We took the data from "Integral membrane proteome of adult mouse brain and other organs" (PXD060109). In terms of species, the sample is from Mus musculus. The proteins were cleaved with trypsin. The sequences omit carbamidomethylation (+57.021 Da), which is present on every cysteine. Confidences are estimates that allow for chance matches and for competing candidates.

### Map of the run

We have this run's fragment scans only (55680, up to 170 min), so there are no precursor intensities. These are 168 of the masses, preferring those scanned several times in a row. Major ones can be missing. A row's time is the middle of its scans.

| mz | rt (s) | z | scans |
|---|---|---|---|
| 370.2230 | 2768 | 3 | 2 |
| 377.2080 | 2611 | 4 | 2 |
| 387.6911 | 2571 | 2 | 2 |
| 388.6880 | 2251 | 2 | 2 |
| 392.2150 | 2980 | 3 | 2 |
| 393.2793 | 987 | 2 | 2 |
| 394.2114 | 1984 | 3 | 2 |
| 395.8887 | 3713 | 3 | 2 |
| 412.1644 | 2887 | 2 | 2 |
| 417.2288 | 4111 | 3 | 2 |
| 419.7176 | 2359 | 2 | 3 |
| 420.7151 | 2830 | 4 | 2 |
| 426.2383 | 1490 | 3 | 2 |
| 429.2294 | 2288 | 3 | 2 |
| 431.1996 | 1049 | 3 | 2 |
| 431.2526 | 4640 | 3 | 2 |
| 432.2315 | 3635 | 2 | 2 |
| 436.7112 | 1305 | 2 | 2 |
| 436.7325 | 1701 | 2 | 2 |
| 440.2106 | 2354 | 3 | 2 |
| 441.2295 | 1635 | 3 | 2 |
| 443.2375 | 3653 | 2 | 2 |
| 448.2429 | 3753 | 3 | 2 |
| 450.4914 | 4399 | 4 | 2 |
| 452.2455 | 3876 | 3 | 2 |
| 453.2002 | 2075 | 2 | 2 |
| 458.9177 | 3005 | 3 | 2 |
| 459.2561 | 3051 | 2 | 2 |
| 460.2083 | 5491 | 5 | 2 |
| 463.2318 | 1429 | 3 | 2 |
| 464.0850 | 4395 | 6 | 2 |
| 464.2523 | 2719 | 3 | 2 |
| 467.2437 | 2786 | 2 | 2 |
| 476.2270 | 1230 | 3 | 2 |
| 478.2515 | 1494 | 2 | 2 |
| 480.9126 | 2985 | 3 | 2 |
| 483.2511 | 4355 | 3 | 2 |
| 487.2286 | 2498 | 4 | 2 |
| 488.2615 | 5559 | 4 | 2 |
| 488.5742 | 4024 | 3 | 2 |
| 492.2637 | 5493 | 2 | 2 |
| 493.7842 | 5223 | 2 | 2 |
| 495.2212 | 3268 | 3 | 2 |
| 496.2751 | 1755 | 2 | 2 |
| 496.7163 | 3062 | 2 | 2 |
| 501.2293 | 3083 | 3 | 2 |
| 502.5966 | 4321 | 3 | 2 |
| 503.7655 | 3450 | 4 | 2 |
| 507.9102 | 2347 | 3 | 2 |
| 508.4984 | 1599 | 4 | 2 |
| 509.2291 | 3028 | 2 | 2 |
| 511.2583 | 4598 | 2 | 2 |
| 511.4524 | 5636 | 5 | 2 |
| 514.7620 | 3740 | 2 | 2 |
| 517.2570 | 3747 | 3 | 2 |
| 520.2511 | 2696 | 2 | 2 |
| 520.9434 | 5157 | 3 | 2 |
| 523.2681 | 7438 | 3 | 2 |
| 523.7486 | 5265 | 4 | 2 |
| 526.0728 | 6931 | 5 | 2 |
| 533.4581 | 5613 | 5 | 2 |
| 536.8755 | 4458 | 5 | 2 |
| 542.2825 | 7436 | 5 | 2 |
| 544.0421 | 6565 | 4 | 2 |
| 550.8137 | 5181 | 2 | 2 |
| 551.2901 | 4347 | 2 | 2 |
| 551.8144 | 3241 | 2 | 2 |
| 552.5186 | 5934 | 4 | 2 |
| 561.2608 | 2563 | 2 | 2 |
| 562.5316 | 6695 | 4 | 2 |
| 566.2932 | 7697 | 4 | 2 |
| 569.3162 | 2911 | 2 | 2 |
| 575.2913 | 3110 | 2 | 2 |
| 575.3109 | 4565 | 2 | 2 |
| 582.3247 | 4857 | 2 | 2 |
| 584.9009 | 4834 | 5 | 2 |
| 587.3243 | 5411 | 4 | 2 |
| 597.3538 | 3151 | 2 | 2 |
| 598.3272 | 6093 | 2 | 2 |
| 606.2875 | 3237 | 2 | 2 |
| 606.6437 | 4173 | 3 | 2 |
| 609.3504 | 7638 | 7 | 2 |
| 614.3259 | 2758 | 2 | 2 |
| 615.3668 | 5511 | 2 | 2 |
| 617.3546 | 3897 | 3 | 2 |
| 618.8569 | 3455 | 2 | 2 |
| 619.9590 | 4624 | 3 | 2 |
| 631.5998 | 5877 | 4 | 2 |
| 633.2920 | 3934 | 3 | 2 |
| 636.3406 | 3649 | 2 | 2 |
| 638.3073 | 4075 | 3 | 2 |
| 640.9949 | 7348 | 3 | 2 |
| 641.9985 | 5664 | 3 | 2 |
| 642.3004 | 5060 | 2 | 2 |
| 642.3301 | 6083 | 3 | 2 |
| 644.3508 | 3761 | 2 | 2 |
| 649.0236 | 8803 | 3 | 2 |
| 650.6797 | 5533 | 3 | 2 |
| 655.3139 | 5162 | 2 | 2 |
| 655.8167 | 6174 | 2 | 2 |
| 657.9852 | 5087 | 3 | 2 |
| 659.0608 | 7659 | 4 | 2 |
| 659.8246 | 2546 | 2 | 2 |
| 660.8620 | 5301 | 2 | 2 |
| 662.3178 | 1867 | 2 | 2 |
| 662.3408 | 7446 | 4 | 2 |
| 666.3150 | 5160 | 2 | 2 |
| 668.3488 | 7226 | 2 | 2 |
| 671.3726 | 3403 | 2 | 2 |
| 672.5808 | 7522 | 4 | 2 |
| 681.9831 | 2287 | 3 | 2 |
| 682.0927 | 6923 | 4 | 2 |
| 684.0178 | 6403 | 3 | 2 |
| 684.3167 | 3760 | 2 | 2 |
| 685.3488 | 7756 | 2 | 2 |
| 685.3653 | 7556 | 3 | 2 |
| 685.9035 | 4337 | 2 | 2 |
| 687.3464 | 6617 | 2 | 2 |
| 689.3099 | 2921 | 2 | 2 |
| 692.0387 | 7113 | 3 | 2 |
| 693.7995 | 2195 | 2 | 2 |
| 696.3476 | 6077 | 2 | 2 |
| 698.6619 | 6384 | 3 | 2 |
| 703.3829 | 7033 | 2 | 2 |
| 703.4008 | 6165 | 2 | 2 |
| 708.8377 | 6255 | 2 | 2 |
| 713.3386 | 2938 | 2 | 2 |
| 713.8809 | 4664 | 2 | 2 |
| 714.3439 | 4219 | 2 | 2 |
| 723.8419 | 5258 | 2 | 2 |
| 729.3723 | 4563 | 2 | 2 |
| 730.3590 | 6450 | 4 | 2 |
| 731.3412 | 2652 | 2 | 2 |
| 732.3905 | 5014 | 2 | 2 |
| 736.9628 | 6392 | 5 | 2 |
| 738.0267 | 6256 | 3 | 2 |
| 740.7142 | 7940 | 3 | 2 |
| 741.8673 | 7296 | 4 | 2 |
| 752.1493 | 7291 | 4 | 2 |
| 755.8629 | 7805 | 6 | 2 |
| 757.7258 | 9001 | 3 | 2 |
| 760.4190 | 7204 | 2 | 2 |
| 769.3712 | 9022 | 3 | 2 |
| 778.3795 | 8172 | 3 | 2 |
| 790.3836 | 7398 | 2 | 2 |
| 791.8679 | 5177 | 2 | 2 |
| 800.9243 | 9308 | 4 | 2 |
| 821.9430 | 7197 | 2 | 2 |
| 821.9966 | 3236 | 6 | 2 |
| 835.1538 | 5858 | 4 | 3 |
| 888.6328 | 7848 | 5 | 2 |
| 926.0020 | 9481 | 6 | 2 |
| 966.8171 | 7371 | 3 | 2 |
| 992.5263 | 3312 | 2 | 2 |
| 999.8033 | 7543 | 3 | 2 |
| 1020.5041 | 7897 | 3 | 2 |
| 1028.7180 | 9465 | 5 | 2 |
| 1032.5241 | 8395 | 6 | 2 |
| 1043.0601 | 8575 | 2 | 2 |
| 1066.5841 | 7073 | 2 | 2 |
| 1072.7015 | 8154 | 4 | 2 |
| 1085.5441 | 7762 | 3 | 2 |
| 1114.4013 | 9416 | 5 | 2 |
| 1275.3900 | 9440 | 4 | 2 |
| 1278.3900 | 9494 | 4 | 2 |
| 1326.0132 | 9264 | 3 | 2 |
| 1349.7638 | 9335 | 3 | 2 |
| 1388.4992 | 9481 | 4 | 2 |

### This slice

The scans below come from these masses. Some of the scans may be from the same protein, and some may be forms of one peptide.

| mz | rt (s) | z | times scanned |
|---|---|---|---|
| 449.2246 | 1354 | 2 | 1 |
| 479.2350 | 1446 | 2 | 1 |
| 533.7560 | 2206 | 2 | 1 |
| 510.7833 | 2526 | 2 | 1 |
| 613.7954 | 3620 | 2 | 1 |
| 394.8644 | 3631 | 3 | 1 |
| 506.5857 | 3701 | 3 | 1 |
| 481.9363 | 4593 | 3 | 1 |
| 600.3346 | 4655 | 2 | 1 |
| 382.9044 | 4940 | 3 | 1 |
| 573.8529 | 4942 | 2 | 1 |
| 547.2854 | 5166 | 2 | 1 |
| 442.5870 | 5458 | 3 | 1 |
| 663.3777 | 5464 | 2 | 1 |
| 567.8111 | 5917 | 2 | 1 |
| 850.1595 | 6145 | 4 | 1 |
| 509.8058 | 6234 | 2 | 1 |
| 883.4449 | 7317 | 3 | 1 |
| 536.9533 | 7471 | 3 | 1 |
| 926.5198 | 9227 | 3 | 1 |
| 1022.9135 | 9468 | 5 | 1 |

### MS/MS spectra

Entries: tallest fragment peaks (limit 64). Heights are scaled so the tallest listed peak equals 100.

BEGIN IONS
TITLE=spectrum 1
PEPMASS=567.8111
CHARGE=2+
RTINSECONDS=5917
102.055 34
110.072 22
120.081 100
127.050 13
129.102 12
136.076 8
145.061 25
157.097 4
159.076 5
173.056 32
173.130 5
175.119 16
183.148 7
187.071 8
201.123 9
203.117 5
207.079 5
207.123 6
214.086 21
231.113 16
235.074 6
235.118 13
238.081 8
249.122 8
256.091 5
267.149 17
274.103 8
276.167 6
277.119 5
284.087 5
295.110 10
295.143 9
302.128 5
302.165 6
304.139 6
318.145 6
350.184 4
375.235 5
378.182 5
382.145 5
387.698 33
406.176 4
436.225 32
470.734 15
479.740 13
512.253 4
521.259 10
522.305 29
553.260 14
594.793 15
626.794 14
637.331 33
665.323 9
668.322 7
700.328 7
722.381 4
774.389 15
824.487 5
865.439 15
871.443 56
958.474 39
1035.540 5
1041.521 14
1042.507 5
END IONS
Match: VGIS[Formyl]LLSSPHP
Match confidence: doubtful, 15%
Also possible: VGISLLS[Formyl]SPHP (doubtful, 10%); VGISLLSS[Formyl]PHP (doubtful, 10%)
These differ only in where the modification sits.
Source protein: Transmembrane protein 14C (Tmem14c, Q9CQN6), if the peptide is right
Interpreted peaks for the leading candidate: 350.184: y3, 637.331: y6, 865.439: y8, 1035.540: y10, 157.097: b2, 235.118: y2-H2O, 129.102: a2, 110.072: imm(H)

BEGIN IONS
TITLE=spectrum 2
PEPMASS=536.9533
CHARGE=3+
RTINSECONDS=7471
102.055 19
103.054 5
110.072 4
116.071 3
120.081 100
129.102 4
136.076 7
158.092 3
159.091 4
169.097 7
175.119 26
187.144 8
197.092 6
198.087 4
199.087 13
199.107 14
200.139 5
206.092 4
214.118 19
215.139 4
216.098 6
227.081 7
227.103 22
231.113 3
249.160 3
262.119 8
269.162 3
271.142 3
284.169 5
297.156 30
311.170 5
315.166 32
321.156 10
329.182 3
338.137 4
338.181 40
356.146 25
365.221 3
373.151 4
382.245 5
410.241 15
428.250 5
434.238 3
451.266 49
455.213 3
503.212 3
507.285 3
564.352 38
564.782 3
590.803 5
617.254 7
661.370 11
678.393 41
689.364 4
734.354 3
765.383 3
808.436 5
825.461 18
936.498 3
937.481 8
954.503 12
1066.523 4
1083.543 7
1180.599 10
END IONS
Match: VNTLPEEFNLLYR picked at isotope +1
Match confidence: confident, 99%
Also possible: n/a
Source protein: Popeye domain-containing protein 2 (Popdc2, Q9ES82)
Interpreted peaks: 175.119: y1, 338.181: y2, 451.266: y3, 564.352: y4, 678.393: y5, 825.461: y6, 954.503: y7, 1083.543: y8, 1180.599: y9, 590.803: y9(2+), 214.118: b2, 315.166: b3, 428.250: b4, 158.092: y1-NH3, 321.156: y2-NH3, 434.238: y3-NH3, 661.370: y5-NH3, 808.436: y6-NH3, 936.498: y7-H2O, 937.481: y7-NH3, 1066.523: y8-NH3, 197.092: b2-NH3, 297.156: b3-H2O, 410.241: b4-H2O, 765.383: b7-H2O, 187.144: int. TL-CO, 198.087: int. NT-H2O, 199.107: int. PE-CO, 215.139: int. TL, 216.098: int. NT, 227.103: int. PE, 262.119: int. FN, 311.170: int. NTL-H2O, 329.182: int. NTL, 356.146: int. PEE, 503.212: int. PEEF, 617.254: int. PEEFN, 102.055: imm(E), 120.081: imm(F), 136.076: imm(Y)

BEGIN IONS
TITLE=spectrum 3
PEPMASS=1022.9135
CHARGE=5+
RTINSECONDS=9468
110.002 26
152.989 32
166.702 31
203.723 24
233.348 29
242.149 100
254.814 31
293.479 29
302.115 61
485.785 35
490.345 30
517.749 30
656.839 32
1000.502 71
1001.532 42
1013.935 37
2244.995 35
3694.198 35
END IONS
Match: unassigned

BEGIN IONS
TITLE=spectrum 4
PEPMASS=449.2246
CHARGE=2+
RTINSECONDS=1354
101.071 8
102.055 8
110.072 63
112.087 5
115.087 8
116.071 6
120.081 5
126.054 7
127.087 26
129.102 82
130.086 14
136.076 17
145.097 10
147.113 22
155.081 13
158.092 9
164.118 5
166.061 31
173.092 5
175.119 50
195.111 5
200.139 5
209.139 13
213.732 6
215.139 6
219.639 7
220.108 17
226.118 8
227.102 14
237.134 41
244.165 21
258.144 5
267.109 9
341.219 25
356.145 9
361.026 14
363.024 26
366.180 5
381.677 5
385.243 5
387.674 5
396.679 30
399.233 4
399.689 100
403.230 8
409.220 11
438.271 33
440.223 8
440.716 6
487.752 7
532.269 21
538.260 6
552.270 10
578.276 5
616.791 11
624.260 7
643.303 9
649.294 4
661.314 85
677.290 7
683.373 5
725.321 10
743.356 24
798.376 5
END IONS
Match: VHEEIDR
Match confidence: fairly confident, 90%
Also possible: VHEELDR (doubtful, 10%)
The sequence fits with Ile and with Leu.
Source protein: Cytochrome P450 2A12 (Cyp2a12, P56593) (or a close relative)
Interpreted peaks for the leading candidate: 175.119: y1, 403.230: y3, 532.269: y4, 661.314: y5, 798.376: y6, 399.689: y6(2+), 237.134: b2, 366.180: b3, 158.092: y1-NH3, 643.303: y5-H2O, 209.139: a2, 440.223: precursor-H2O(2+), 440.716: precursor-NH3(2+), 102.055: imm(E), 110.072: imm(H), 112.087: imm(R-NH3)

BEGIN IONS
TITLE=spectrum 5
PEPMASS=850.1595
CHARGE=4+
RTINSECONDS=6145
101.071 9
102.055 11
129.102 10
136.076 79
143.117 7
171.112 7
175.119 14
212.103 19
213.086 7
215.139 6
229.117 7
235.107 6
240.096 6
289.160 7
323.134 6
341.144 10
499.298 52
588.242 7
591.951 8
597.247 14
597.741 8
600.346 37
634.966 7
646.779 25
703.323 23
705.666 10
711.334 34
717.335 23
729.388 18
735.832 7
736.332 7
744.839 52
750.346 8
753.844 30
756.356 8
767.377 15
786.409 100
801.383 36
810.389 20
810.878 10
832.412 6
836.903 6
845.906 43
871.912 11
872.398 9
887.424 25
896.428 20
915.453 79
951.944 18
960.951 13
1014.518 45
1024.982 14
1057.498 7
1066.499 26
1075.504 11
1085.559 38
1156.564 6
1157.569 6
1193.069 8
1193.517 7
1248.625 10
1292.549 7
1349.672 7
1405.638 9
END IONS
Match: EIVHCCHEQVLTLATEQTYAVEGETPINR
Match confidence: confident, 99%
Also possible: n/a
Source protein: Popeye domain-containing protein 2 (Popdc2, Q9ES82)
Interpreted peaks: 175.119: y1, 289.160: y2, 499.298: y4, 600.346: y5, 729.388: y6, 786.409: y7, 915.453: y8, 1014.518: y9, 1085.559: y10, 1248.625: y11, 1349.672: y12, 597.247: b9(2+), 1292.549: b10, 646.779: b10(2+), 1405.638: b11, 703.323: b11(2+), 753.844: b12(2+), 810.389: b13(2+), 845.906: b14(2+), 896.428: b15(2+), 960.951: b16(2+), 1024.982: b17(2+), 1075.504: b18(2+), 717.335: b18(3+), 588.242: b9-H2O(2+), 744.839: b12-H2O(2+), 801.383: b13-H2O(2+), 836.903: b14-H2O(2+), 887.424: b15-H2O(2+), 951.944: b16-H2O(2+), 1066.499: b18-H2O(2+), 102.055: a1, 215.139: a2, 143.117: int. AV-CO, 171.112: int. AV, 229.117: int. VE, 235.107: int. YA, 101.071: imm(Q), 136.076: imm(Y)

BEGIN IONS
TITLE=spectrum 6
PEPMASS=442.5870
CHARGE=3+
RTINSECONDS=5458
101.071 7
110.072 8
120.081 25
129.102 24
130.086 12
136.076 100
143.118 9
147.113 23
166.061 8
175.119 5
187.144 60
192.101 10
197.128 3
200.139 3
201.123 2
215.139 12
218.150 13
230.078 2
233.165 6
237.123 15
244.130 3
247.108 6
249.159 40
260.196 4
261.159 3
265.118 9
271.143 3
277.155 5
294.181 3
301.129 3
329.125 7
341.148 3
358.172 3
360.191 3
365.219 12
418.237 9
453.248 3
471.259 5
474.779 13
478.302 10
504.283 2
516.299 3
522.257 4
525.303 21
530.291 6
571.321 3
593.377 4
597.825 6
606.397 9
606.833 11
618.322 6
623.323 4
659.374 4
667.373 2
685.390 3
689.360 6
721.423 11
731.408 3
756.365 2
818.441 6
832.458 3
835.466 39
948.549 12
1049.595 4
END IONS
Match: LYTLNDKLFAK
Match confidence: confident, 99%
Also possible: n/a
Source protein: Popeye domain-containing protein 2 (Popdc2, Q9ES82)
Interpreted peaks: 147.113: y1, 218.150: y2, 365.219: y3, 478.302: y4, 606.397: y5, 721.423: y6, 835.466: y7, 418.237: y7(2+), 948.549: y8, 474.779: y8(2+), 1049.595: y9, 525.303: y9(2+), 606.833: y10(2+), 277.155: b2, 129.102: y1-H2O, 130.086: y1-NH3, 200.139: y2-H2O, 201.123: y2-NH3, 818.441: y7-NH3, 516.299: y9-H2O(2+), 597.825: y10-H2O(2+), 360.191: b3-H2O, 249.159: a2, 187.144: int. TL-CO, 197.128: int. TL-H2O, 215.139: int. TL, 230.078: int. ND, 233.165: int. LF-CO, 237.123: int. YT-CO, 244.130: int. DK, 247.108: int. YT-H2O, 261.159: int. LF, 265.118: int. YT, 358.172: int. NDK, 471.259: int. LNDK, 504.283: int. DKLF, 120.081: imm(F), 136.076: imm(Y)

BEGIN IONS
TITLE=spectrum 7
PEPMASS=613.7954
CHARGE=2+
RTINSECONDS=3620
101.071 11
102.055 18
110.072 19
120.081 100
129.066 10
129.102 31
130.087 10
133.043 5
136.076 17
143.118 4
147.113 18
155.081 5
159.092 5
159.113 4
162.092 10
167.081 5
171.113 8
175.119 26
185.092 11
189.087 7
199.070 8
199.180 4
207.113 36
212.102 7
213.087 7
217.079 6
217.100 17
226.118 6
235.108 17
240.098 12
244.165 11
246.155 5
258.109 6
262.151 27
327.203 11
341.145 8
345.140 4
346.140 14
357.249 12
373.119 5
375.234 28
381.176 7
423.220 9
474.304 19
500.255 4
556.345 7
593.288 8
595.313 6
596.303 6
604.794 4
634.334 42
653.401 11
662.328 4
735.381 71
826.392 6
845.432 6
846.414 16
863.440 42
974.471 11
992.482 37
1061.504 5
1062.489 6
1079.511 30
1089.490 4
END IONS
Match: FSEQTCVLSR
Match confidence: confident, 99%
Also possible: n/a
Source protein: Butyrophilin-like protein 9 (Btnl9, Q8BJE2)
Interpreted peaks: 175.119: y1, 262.151: y2, 375.234: y3, 474.304: y4, 634.334: y5, 735.381: y6, 863.440: y7, 992.482: y8, 1079.511: y9, 235.108: b2, 845.432: y7-H2O, 846.414: y7-NH3, 423.220: y7-H2O(2+), 974.471: y8-H2O, 1061.504: y9-H2O, 1062.489: y9-NH3, 346.140: b3-H2O, 207.113: a2, 604.794: precursor-H2O(2+), 240.098: int. EQ-H2O, 258.109: int. EQ, 345.140: int. SEQ, 101.071: imm(Q), 102.055: imm(E), 120.081: imm(F), 133.043: imm(C(cam))

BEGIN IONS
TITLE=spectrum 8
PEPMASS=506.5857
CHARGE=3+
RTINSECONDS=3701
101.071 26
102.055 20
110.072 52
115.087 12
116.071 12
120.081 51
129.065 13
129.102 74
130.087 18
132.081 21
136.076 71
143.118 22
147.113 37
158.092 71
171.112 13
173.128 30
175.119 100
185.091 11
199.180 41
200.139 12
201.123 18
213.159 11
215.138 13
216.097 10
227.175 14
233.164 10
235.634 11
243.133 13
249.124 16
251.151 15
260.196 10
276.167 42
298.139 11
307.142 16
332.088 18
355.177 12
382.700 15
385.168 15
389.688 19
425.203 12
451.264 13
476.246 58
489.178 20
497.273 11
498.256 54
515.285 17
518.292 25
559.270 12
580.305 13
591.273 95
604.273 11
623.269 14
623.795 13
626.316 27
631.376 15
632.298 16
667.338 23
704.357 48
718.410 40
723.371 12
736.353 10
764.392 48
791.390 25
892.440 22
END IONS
Match: AVES[Formyl]LQASLDAETR
Match confidence: doubtful, 30%
Also possible: n/a
Source protein: Myosin-7B (Myh7b, A2AQP0), if the peptide is right
Interpreted peaks: 175.119: y1, 276.167: y2, 476.246: y4, 591.273: y5, 704.357: y6, 791.390: y7, 171.112: b2, 158.092: y1-NH3, 143.118: a2, 101.071: imm(Q), 102.055: imm(E)

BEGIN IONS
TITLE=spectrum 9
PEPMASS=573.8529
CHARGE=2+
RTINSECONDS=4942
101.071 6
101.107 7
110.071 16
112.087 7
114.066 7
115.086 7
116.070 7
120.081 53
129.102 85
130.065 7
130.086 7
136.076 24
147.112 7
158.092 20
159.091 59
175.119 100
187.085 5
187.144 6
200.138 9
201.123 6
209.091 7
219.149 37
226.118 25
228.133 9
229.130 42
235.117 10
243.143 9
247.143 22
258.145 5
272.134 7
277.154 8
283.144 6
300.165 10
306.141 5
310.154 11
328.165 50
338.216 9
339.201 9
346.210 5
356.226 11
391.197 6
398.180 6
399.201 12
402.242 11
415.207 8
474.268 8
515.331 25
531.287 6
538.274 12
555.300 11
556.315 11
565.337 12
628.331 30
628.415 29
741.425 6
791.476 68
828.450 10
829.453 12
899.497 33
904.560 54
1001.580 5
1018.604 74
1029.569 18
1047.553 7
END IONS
Match: KNLYLLLNR
Match confidence: confident, 99%
Also possible: n/a
Source protein: Popeye domain-containing protein 2 (Popdc2, Q9ES82)
Interpreted peaks: 175.119: y1, 402.242: y3, 515.331: y4, 628.415: y5, 791.476: y6, 904.560: y7, 1018.604: y8, 243.143: b2, 356.226: b3, 158.092: y1-NH3, 272.134: y2-NH3, 1001.580: y8-NH3, 226.118: b2-NH3, 338.216: b3-H2O, 339.201: b3-NH3, 101.107: a1, 565.337: precursor-NH3(2+), 200.138: int. NL-CO, 228.133: int. NL, 277.154: int. LY, 391.197: int. NLY, 112.087: imm(R-NH3), 136.076: imm(Y)

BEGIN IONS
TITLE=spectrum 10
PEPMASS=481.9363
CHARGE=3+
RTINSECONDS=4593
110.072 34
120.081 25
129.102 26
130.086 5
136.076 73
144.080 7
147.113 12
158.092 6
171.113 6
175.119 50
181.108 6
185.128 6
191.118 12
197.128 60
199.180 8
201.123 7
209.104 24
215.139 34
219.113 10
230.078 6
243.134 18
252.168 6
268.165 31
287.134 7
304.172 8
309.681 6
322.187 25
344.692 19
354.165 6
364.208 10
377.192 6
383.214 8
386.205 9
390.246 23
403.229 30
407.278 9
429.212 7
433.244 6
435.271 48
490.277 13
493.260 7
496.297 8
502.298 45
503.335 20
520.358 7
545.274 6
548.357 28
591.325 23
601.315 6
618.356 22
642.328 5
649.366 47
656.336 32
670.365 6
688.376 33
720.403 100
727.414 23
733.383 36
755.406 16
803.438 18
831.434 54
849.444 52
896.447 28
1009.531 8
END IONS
Match: none found

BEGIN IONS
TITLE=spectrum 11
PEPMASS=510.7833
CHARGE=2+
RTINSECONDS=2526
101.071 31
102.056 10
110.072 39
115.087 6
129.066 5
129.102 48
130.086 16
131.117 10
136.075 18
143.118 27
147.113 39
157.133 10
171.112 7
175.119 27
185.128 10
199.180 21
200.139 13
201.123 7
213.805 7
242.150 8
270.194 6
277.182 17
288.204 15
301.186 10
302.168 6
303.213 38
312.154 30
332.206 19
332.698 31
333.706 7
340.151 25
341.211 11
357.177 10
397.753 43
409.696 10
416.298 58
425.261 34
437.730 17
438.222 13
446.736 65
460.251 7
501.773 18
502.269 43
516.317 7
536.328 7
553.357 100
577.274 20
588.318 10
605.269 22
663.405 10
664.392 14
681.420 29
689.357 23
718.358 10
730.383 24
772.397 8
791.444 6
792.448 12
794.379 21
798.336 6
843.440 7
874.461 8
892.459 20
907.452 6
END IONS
Match: [Gln->pyro-Glu]-QDIQHLRK
Match confidence: confident, 99%
Also possible: n/a
Source protein: Sarcolemmal membrane-associated protein (Slmap, Q3URD3)
Interpreted peaks: 147.113: y1, 303.213: y2, 416.298: y3, 553.357: y4, 277.182: y4(2+), 681.420: y5, 341.211: y5(2+), 397.753: y6(2+), 340.151: b3, 605.269: b5, 718.358: b6, 874.461: b7, 437.730: b7(2+), 129.102: y1-H2O, 130.086: y1-NH3, 536.328: y4-NH3, 664.392: y5-NH3, 332.698: y5-NH3(2+), 312.154: a3, 577.274: a5, 501.773: precursor-H2O(2+), 502.269: precursor-NH3(2+), 242.150: int. IQ, 270.194: int. LR, 357.177: int. DIQ, 101.071: imm(Q), 110.072: imm(H)

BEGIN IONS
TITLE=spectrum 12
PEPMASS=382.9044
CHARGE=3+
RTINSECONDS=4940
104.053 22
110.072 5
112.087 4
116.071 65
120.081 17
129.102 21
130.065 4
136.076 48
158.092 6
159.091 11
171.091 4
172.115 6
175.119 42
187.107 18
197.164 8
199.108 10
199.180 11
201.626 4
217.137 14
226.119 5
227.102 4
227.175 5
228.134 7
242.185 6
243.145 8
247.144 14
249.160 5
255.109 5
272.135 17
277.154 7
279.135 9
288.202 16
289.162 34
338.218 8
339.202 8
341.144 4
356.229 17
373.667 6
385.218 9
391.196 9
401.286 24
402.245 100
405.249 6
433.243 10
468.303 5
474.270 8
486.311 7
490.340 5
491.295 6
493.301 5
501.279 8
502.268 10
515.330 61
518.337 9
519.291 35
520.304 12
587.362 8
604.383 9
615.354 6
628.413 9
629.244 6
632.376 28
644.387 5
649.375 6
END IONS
Same neutral mass as scan 9, in a different charge state and at about the same time. Recurring here: scan 9's b2, b3, y1, y3, y4 and y5.
Match: KNLYLLLNR
Match confidence: confident, 99%
Also possible: n/a
Source protein: Popeye domain-containing protein 2 (Popdc2, Q9ES82)
Interpreted peaks: 175.119: y1, 289.162: y2, 402.245: y3, 201.626: y3(2+), 515.330: y4, 628.413: y5, 243.145: b2, 356.229: b3, 519.291: b4, 632.376: b5, 158.092: y1-NH3, 272.135: y2-NH3, 385.218: y3-NH3, 226.119: b2-NH3, 338.218: b3-H2O, 339.202: b3-NH3, 501.279: b4-H2O, 502.268: b4-NH3, 615.354: b5-NH3, 491.295: a4, 604.383: a5, 199.180: int. LL-CO, 227.175: int. LL, 228.134: int. NL, 249.160: int. LY-CO, 277.154: int. LY, 391.196: int. NLY, 112.087: imm(R-NH3), 136.076: imm(Y)

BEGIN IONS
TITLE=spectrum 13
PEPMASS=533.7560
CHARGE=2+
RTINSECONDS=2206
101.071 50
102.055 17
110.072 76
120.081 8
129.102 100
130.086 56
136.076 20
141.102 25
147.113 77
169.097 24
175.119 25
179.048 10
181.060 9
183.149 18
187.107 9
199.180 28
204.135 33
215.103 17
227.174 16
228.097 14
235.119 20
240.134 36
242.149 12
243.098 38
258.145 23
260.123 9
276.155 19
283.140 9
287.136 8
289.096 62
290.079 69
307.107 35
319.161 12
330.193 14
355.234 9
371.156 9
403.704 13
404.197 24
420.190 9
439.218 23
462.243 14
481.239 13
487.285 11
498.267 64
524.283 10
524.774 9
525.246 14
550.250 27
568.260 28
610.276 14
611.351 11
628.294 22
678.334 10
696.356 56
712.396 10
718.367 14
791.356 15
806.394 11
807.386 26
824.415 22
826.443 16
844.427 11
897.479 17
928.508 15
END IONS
Match: [Formyl]-DVQKEYEK
Match confidence: fairly confident, 90%
Also possible: n/a
Source protein: Sarcolemmal membrane-associated protein (Slmap, Q3URD3)
Interpreted peaks: 147.113: y1, 276.155: y2, 439.218: y3, 568.260: y4, 696.356: y5, 824.415: y6, 462.243: y7(2+), 243.098: b2, 371.156: b3, 628.294: b5, 791.356: b6, 129.102: y1-H2O, 130.086: y1-NH3, 258.145: y2-H2O, 550.250: y4-H2O, 807.386: y6-NH3, 403.704: y6-H2O(2+), 404.197: y6-NH3(2+), 481.239: b4-H2O, 215.103: a2, 525.246: precursor-NH3(2+), 101.071: imm(Q), 102.055: imm(E), 136.076: imm(Y)

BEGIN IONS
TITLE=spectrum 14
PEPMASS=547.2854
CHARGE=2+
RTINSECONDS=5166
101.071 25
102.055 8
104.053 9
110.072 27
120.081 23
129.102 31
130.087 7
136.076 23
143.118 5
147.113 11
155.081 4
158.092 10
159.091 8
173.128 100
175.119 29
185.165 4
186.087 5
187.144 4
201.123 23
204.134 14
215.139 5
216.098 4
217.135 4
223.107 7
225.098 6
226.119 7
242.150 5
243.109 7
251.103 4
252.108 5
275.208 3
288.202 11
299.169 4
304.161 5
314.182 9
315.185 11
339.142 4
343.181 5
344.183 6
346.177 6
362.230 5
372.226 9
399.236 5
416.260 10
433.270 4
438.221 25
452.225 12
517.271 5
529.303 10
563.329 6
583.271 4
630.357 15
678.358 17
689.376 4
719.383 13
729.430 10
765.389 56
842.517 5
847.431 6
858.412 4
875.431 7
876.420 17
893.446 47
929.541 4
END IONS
Match: SLQSS[Formyl]FQLR
Match confidence: fairly confident, 90%
Also possible: n/a
Source protein: Sarcolemmal membrane-associated protein (Slmap, Q3URD3)
Interpreted peaks: 175.119: y1, 288.202: y2, 416.260: y3, 563.329: y4, 678.358: y5, 765.389: y6, 893.446: y7, 201.123: b2, 158.092: y1-NH3, 399.236: y3-NH3, 875.431: y7-H2O, 876.420: y7-NH3, 438.221: y7-H2O(2+), 173.128: a2, 216.098: int. QS, 242.150: int. LQ, 101.071: imm(Q), 120.081: imm(F)

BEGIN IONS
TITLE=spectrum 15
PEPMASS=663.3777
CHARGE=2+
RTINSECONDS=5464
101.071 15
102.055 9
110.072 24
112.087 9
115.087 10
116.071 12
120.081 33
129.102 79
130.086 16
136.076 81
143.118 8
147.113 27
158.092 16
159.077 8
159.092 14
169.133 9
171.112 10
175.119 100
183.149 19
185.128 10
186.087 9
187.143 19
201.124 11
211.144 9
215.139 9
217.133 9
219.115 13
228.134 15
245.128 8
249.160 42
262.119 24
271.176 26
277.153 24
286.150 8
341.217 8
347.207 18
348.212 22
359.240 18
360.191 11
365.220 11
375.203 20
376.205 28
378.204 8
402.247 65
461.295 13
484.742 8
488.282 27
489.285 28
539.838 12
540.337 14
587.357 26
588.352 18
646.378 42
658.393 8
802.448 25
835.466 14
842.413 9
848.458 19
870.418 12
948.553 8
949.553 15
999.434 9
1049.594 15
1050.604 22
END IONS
The same neutral mass as scan 6, at another charge and at about the same time. The peaks in common include that scan's b2, y1, y3, y7, y8 and y9.
Match: LYTLNDKLFAK
Match confidence: confident, 99%
Also possible: n/a
Source protein: Popeye domain-containing protein 2 (Popdc2, Q9ES82)
Interpreted peaks: 147.113: y1, 365.220: y3, 835.466: y7, 948.553: y8, 1049.594: y9, 277.153: b2, 378.204: b3, 848.458: b7, 129.102: y1-H2O, 130.086: y1-NH3, 201.124: y2-NH3, 347.207: y3-H2O, 360.191: b3-H2O, 249.160: a2, 120.081: imm(F), 136.076: imm(Y)

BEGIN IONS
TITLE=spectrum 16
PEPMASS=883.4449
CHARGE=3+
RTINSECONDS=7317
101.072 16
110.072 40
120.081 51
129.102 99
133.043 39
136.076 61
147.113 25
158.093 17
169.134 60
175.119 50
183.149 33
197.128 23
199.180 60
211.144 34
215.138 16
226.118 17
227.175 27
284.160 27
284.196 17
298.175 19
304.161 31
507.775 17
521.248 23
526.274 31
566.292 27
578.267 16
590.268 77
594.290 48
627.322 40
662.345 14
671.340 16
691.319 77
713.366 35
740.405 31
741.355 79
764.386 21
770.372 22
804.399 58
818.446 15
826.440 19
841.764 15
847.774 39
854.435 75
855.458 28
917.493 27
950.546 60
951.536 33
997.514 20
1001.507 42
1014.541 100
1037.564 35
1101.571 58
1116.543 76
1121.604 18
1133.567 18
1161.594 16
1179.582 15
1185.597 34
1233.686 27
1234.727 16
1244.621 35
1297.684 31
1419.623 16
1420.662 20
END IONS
Match: unidentified

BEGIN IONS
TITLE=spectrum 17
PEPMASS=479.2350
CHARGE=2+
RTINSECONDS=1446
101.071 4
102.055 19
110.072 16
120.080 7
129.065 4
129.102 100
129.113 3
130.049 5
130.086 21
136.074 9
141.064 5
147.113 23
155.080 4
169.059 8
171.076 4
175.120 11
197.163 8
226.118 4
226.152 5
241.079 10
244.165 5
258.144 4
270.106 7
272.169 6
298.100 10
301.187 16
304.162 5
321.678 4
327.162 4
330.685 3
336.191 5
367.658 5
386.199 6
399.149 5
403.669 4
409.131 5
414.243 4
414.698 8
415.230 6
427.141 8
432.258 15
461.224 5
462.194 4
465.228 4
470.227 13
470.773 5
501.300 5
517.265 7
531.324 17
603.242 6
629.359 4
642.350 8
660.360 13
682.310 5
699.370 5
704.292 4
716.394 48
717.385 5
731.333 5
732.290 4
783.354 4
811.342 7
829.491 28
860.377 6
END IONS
Match: [Gln->pyro-Glu]-QGEEVREK
Match confidence: confident, 99%
Also possible: n/a
Source protein: Butyrophilin-like protein 9 (Btnl9, Q8BJE2)
Interpreted peaks: 147.113: y1, 432.258: y3, 531.324: y4, 660.360: y5, 330.685: y5(2+), 169.059: b2, 298.100: b3, 427.141: b4, 682.310: b6, 811.342: b7, 129.102: y1-H2O, 130.086: y1-NH3, 258.144: y2-H2O, 414.243: y3-H2O, 415.230: y3-NH3, 642.350: y5-H2O, 321.678: y5-H2O(2+), 386.199: y6-H2O(2+), 409.131: b4-H2O, 141.064: a2, 270.106: a3, 399.149: a4, 783.354: a7, 470.227: precursor-H2O(2+), 101.071: imm(Q), 102.055: imm(E), 129.113: imm(R)

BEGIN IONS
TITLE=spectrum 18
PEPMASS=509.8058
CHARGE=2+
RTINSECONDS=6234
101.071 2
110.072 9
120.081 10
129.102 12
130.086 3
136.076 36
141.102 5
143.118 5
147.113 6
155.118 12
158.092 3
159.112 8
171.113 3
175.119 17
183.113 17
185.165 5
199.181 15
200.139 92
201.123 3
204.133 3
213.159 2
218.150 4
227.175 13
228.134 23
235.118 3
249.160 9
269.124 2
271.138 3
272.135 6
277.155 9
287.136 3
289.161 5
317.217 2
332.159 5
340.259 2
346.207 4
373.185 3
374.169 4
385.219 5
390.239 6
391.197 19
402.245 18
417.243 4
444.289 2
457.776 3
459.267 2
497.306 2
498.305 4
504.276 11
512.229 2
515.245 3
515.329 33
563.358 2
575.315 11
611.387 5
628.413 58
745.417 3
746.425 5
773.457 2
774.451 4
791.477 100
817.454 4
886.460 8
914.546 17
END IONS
Relative to scan 9, this peptide measures about 128.09 Da lighter. Shared peaks include that scan's y1, y3, y4, y5 and y6. Shifted by that mass: scan 9's b3 to 228.134 (b2 here).
Match: NLYLLLNR
Match confidence: confident, 99%
Also possible: n/a
Source protein: Popeye domain-containing protein 2 (Popdc2, Q9ES82)
Interpreted peaks: 175.119: y1, 289.161: y2, 402.245: y3, 515.329: y4, 628.413: y5, 791.477: y6, 228.134: b2, 391.197: b3, 504.276: b4, 158.092: y1-NH3, 272.135: y2-NH3, 385.219: y3-NH3, 498.305: y4-NH3, 611.387: y5-NH3, 774.451: y6-NH3, 373.185: b3-H2O, 374.169: b3-NH3, 200.139: a2, 199.181: int. LL-CO, 227.175: int. LL, 249.160: int. LY-CO, 277.155: int. LY, 340.259: int. LLL, 390.239: int. LYL, 136.076: imm(Y)

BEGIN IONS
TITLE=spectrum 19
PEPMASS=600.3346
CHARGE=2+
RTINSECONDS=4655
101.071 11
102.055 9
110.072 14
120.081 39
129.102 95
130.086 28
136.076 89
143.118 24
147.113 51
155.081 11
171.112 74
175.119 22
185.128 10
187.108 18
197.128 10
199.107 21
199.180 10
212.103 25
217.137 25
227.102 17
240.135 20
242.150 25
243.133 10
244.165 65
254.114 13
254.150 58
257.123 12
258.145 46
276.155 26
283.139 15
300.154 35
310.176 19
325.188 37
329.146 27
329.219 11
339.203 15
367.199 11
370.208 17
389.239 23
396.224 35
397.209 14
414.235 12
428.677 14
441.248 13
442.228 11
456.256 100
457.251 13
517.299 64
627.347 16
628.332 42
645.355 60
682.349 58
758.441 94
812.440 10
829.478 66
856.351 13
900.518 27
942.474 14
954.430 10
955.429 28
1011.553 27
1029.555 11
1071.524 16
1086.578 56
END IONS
Match: no peptide assigned

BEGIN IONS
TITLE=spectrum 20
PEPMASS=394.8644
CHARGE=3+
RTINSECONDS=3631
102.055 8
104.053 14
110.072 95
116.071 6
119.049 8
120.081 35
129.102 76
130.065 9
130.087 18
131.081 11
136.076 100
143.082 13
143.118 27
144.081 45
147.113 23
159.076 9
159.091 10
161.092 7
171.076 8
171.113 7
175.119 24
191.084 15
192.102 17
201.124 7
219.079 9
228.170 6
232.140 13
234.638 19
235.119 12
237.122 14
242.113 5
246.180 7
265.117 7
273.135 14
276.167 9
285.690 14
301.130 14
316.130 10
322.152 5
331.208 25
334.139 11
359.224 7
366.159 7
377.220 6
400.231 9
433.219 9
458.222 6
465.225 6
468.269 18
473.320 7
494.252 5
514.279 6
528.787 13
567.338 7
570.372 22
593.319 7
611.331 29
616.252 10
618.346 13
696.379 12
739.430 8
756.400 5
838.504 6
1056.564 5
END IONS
Match: HYWEVHVGR
Match confidence: confident, 99%
Also possible: n/a
Source protein: Butyrophilin-like protein 9 (Btnl9, Q8BJE2)
Interpreted peaks: 175.119: y1, 232.140: y2, 331.208: y3, 468.269: y4, 234.638: y4(2+), 567.338: y5, 696.379: y6, 301.130: b2, 616.252: b4, 433.219: y7-NH3(2+), 273.135: a2, 102.055: imm(E), 110.072: imm(H), 136.076: imm(Y), 159.091: imm(W)

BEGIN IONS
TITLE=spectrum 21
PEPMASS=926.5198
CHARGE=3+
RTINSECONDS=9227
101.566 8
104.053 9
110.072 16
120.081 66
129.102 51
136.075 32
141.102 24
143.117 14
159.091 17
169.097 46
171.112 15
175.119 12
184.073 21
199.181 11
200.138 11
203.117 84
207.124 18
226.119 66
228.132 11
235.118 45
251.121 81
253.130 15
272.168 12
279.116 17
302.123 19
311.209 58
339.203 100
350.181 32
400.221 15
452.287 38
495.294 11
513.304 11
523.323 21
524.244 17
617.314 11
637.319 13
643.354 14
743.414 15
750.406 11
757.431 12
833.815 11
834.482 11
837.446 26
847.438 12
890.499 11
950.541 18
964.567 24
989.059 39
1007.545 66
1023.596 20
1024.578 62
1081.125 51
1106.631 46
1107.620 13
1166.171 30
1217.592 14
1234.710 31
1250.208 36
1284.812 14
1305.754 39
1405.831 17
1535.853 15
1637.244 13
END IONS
Match: FMPAGLIAGASLLMVAKVGISLLSSPHP
Match confidence: confident, 99%
Also possible: n/a
Source protein: Transmembrane protein 14C (Tmem14c, Q9CQN6)
Interpreted peaks: 253.130: y2, 350.181: y3, 524.244: y5, 637.319: y6, 750.406: y7, 837.446: y8, 950.541: y9, 1007.545: y10, 1106.631: y11, 1234.710: y12, 1305.754: y13, 1535.853: y15, 989.059: y20(2+), 1024.578: y21(2+), 1081.125: y22(2+), 1166.171: y24(2+), 1250.208: y26(2+), 833.815: y26(3+), 279.116: b2, 617.314: b6, 235.118: y2-H2O, 251.121: a2, 141.102: int. PA-CO, 143.117: int. GL-CO, 169.097: int. PA, 171.112: int. GL, 200.138: int. AK, 226.119: int. PAG, 339.203: int. PAGL, 452.287: int. PAGLI, 523.323: int. PAGLIA, 104.053: imm(M), 110.072: imm(H), 120.081: imm(F)

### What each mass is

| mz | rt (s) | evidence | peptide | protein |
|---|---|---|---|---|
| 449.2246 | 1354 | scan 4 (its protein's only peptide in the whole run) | VHEEIDR | Cyp2a12 (or a close relative) (rests on one peptide) |
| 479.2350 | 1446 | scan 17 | [Gln->pyro-Glu]-QGEEVREK | Btnl9 |
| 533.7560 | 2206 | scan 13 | [Formyl]-DVQKEYEK | Slmap |
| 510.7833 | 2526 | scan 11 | [Gln->pyro-Glu]-QDIQHLRK | Slmap |
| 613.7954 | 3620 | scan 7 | FSEQTCVLSR | Btnl9 |
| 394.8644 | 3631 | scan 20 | HYWEVHVGR | Btnl9 |
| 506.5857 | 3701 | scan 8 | AVES[Formyl]LQASLDAETR (only a guess) | Myh7b, if the peptide is right |
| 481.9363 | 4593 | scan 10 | unlabelled | - |
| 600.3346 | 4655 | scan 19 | unlabelled | - |
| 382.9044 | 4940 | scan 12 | KNLYLLLNR | Popdc2 |
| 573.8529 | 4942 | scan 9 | KNLYLLLNR | Popdc2 |
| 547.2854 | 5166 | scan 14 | SLQSS[Formyl]FQLR | Slmap |
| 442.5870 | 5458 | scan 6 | LYTLNDKLFAK | Popdc2 |
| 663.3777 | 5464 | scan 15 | LYTLNDKLFAK | Popdc2 |
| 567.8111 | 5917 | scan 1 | VGIS[Formyl]LLSSPHP (only a guess) | Tmem14c, if the peptide is right |
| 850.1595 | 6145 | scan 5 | EIVHCCHEQVLTLATEQTYAVEGETPINR | Popdc2 |
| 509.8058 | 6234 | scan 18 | NLYLLLNR | Popdc2 |
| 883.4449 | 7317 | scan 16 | unlabelled | - |
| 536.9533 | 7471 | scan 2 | VNTLPEEFNLLYR picked at isotope +1 | Popdc2 |
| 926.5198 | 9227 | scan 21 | FMPAGLIAGASLLMVAKVGISLLSSPHP | Tmem14c |
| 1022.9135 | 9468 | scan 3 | unlabelled | - |

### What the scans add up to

- Scans 2, 5, 6, 9, 12, 15 and 18: 5 peptides of Popeye domain-containing protein 2 (Popdc2, Q9ES82). These scans cover residues 101-113, 128-156, 217-225 and 245-255 of its 367 residues.
- Scans 7, 17 and 20: 3 peptides of Butyrophilin-like protein 9 (Btnl9, Q8BJE2). These scans cover residues 294-301, 364-373 and 381-389 of its 536 residues.
- Scans 11, 13 and 14: 3 peptides of Sarcolemmal membrane-associated protein (Slmap, Q3URD3). These scans cover residues 514-521, 649-657 and 766-773 of its 845 residues.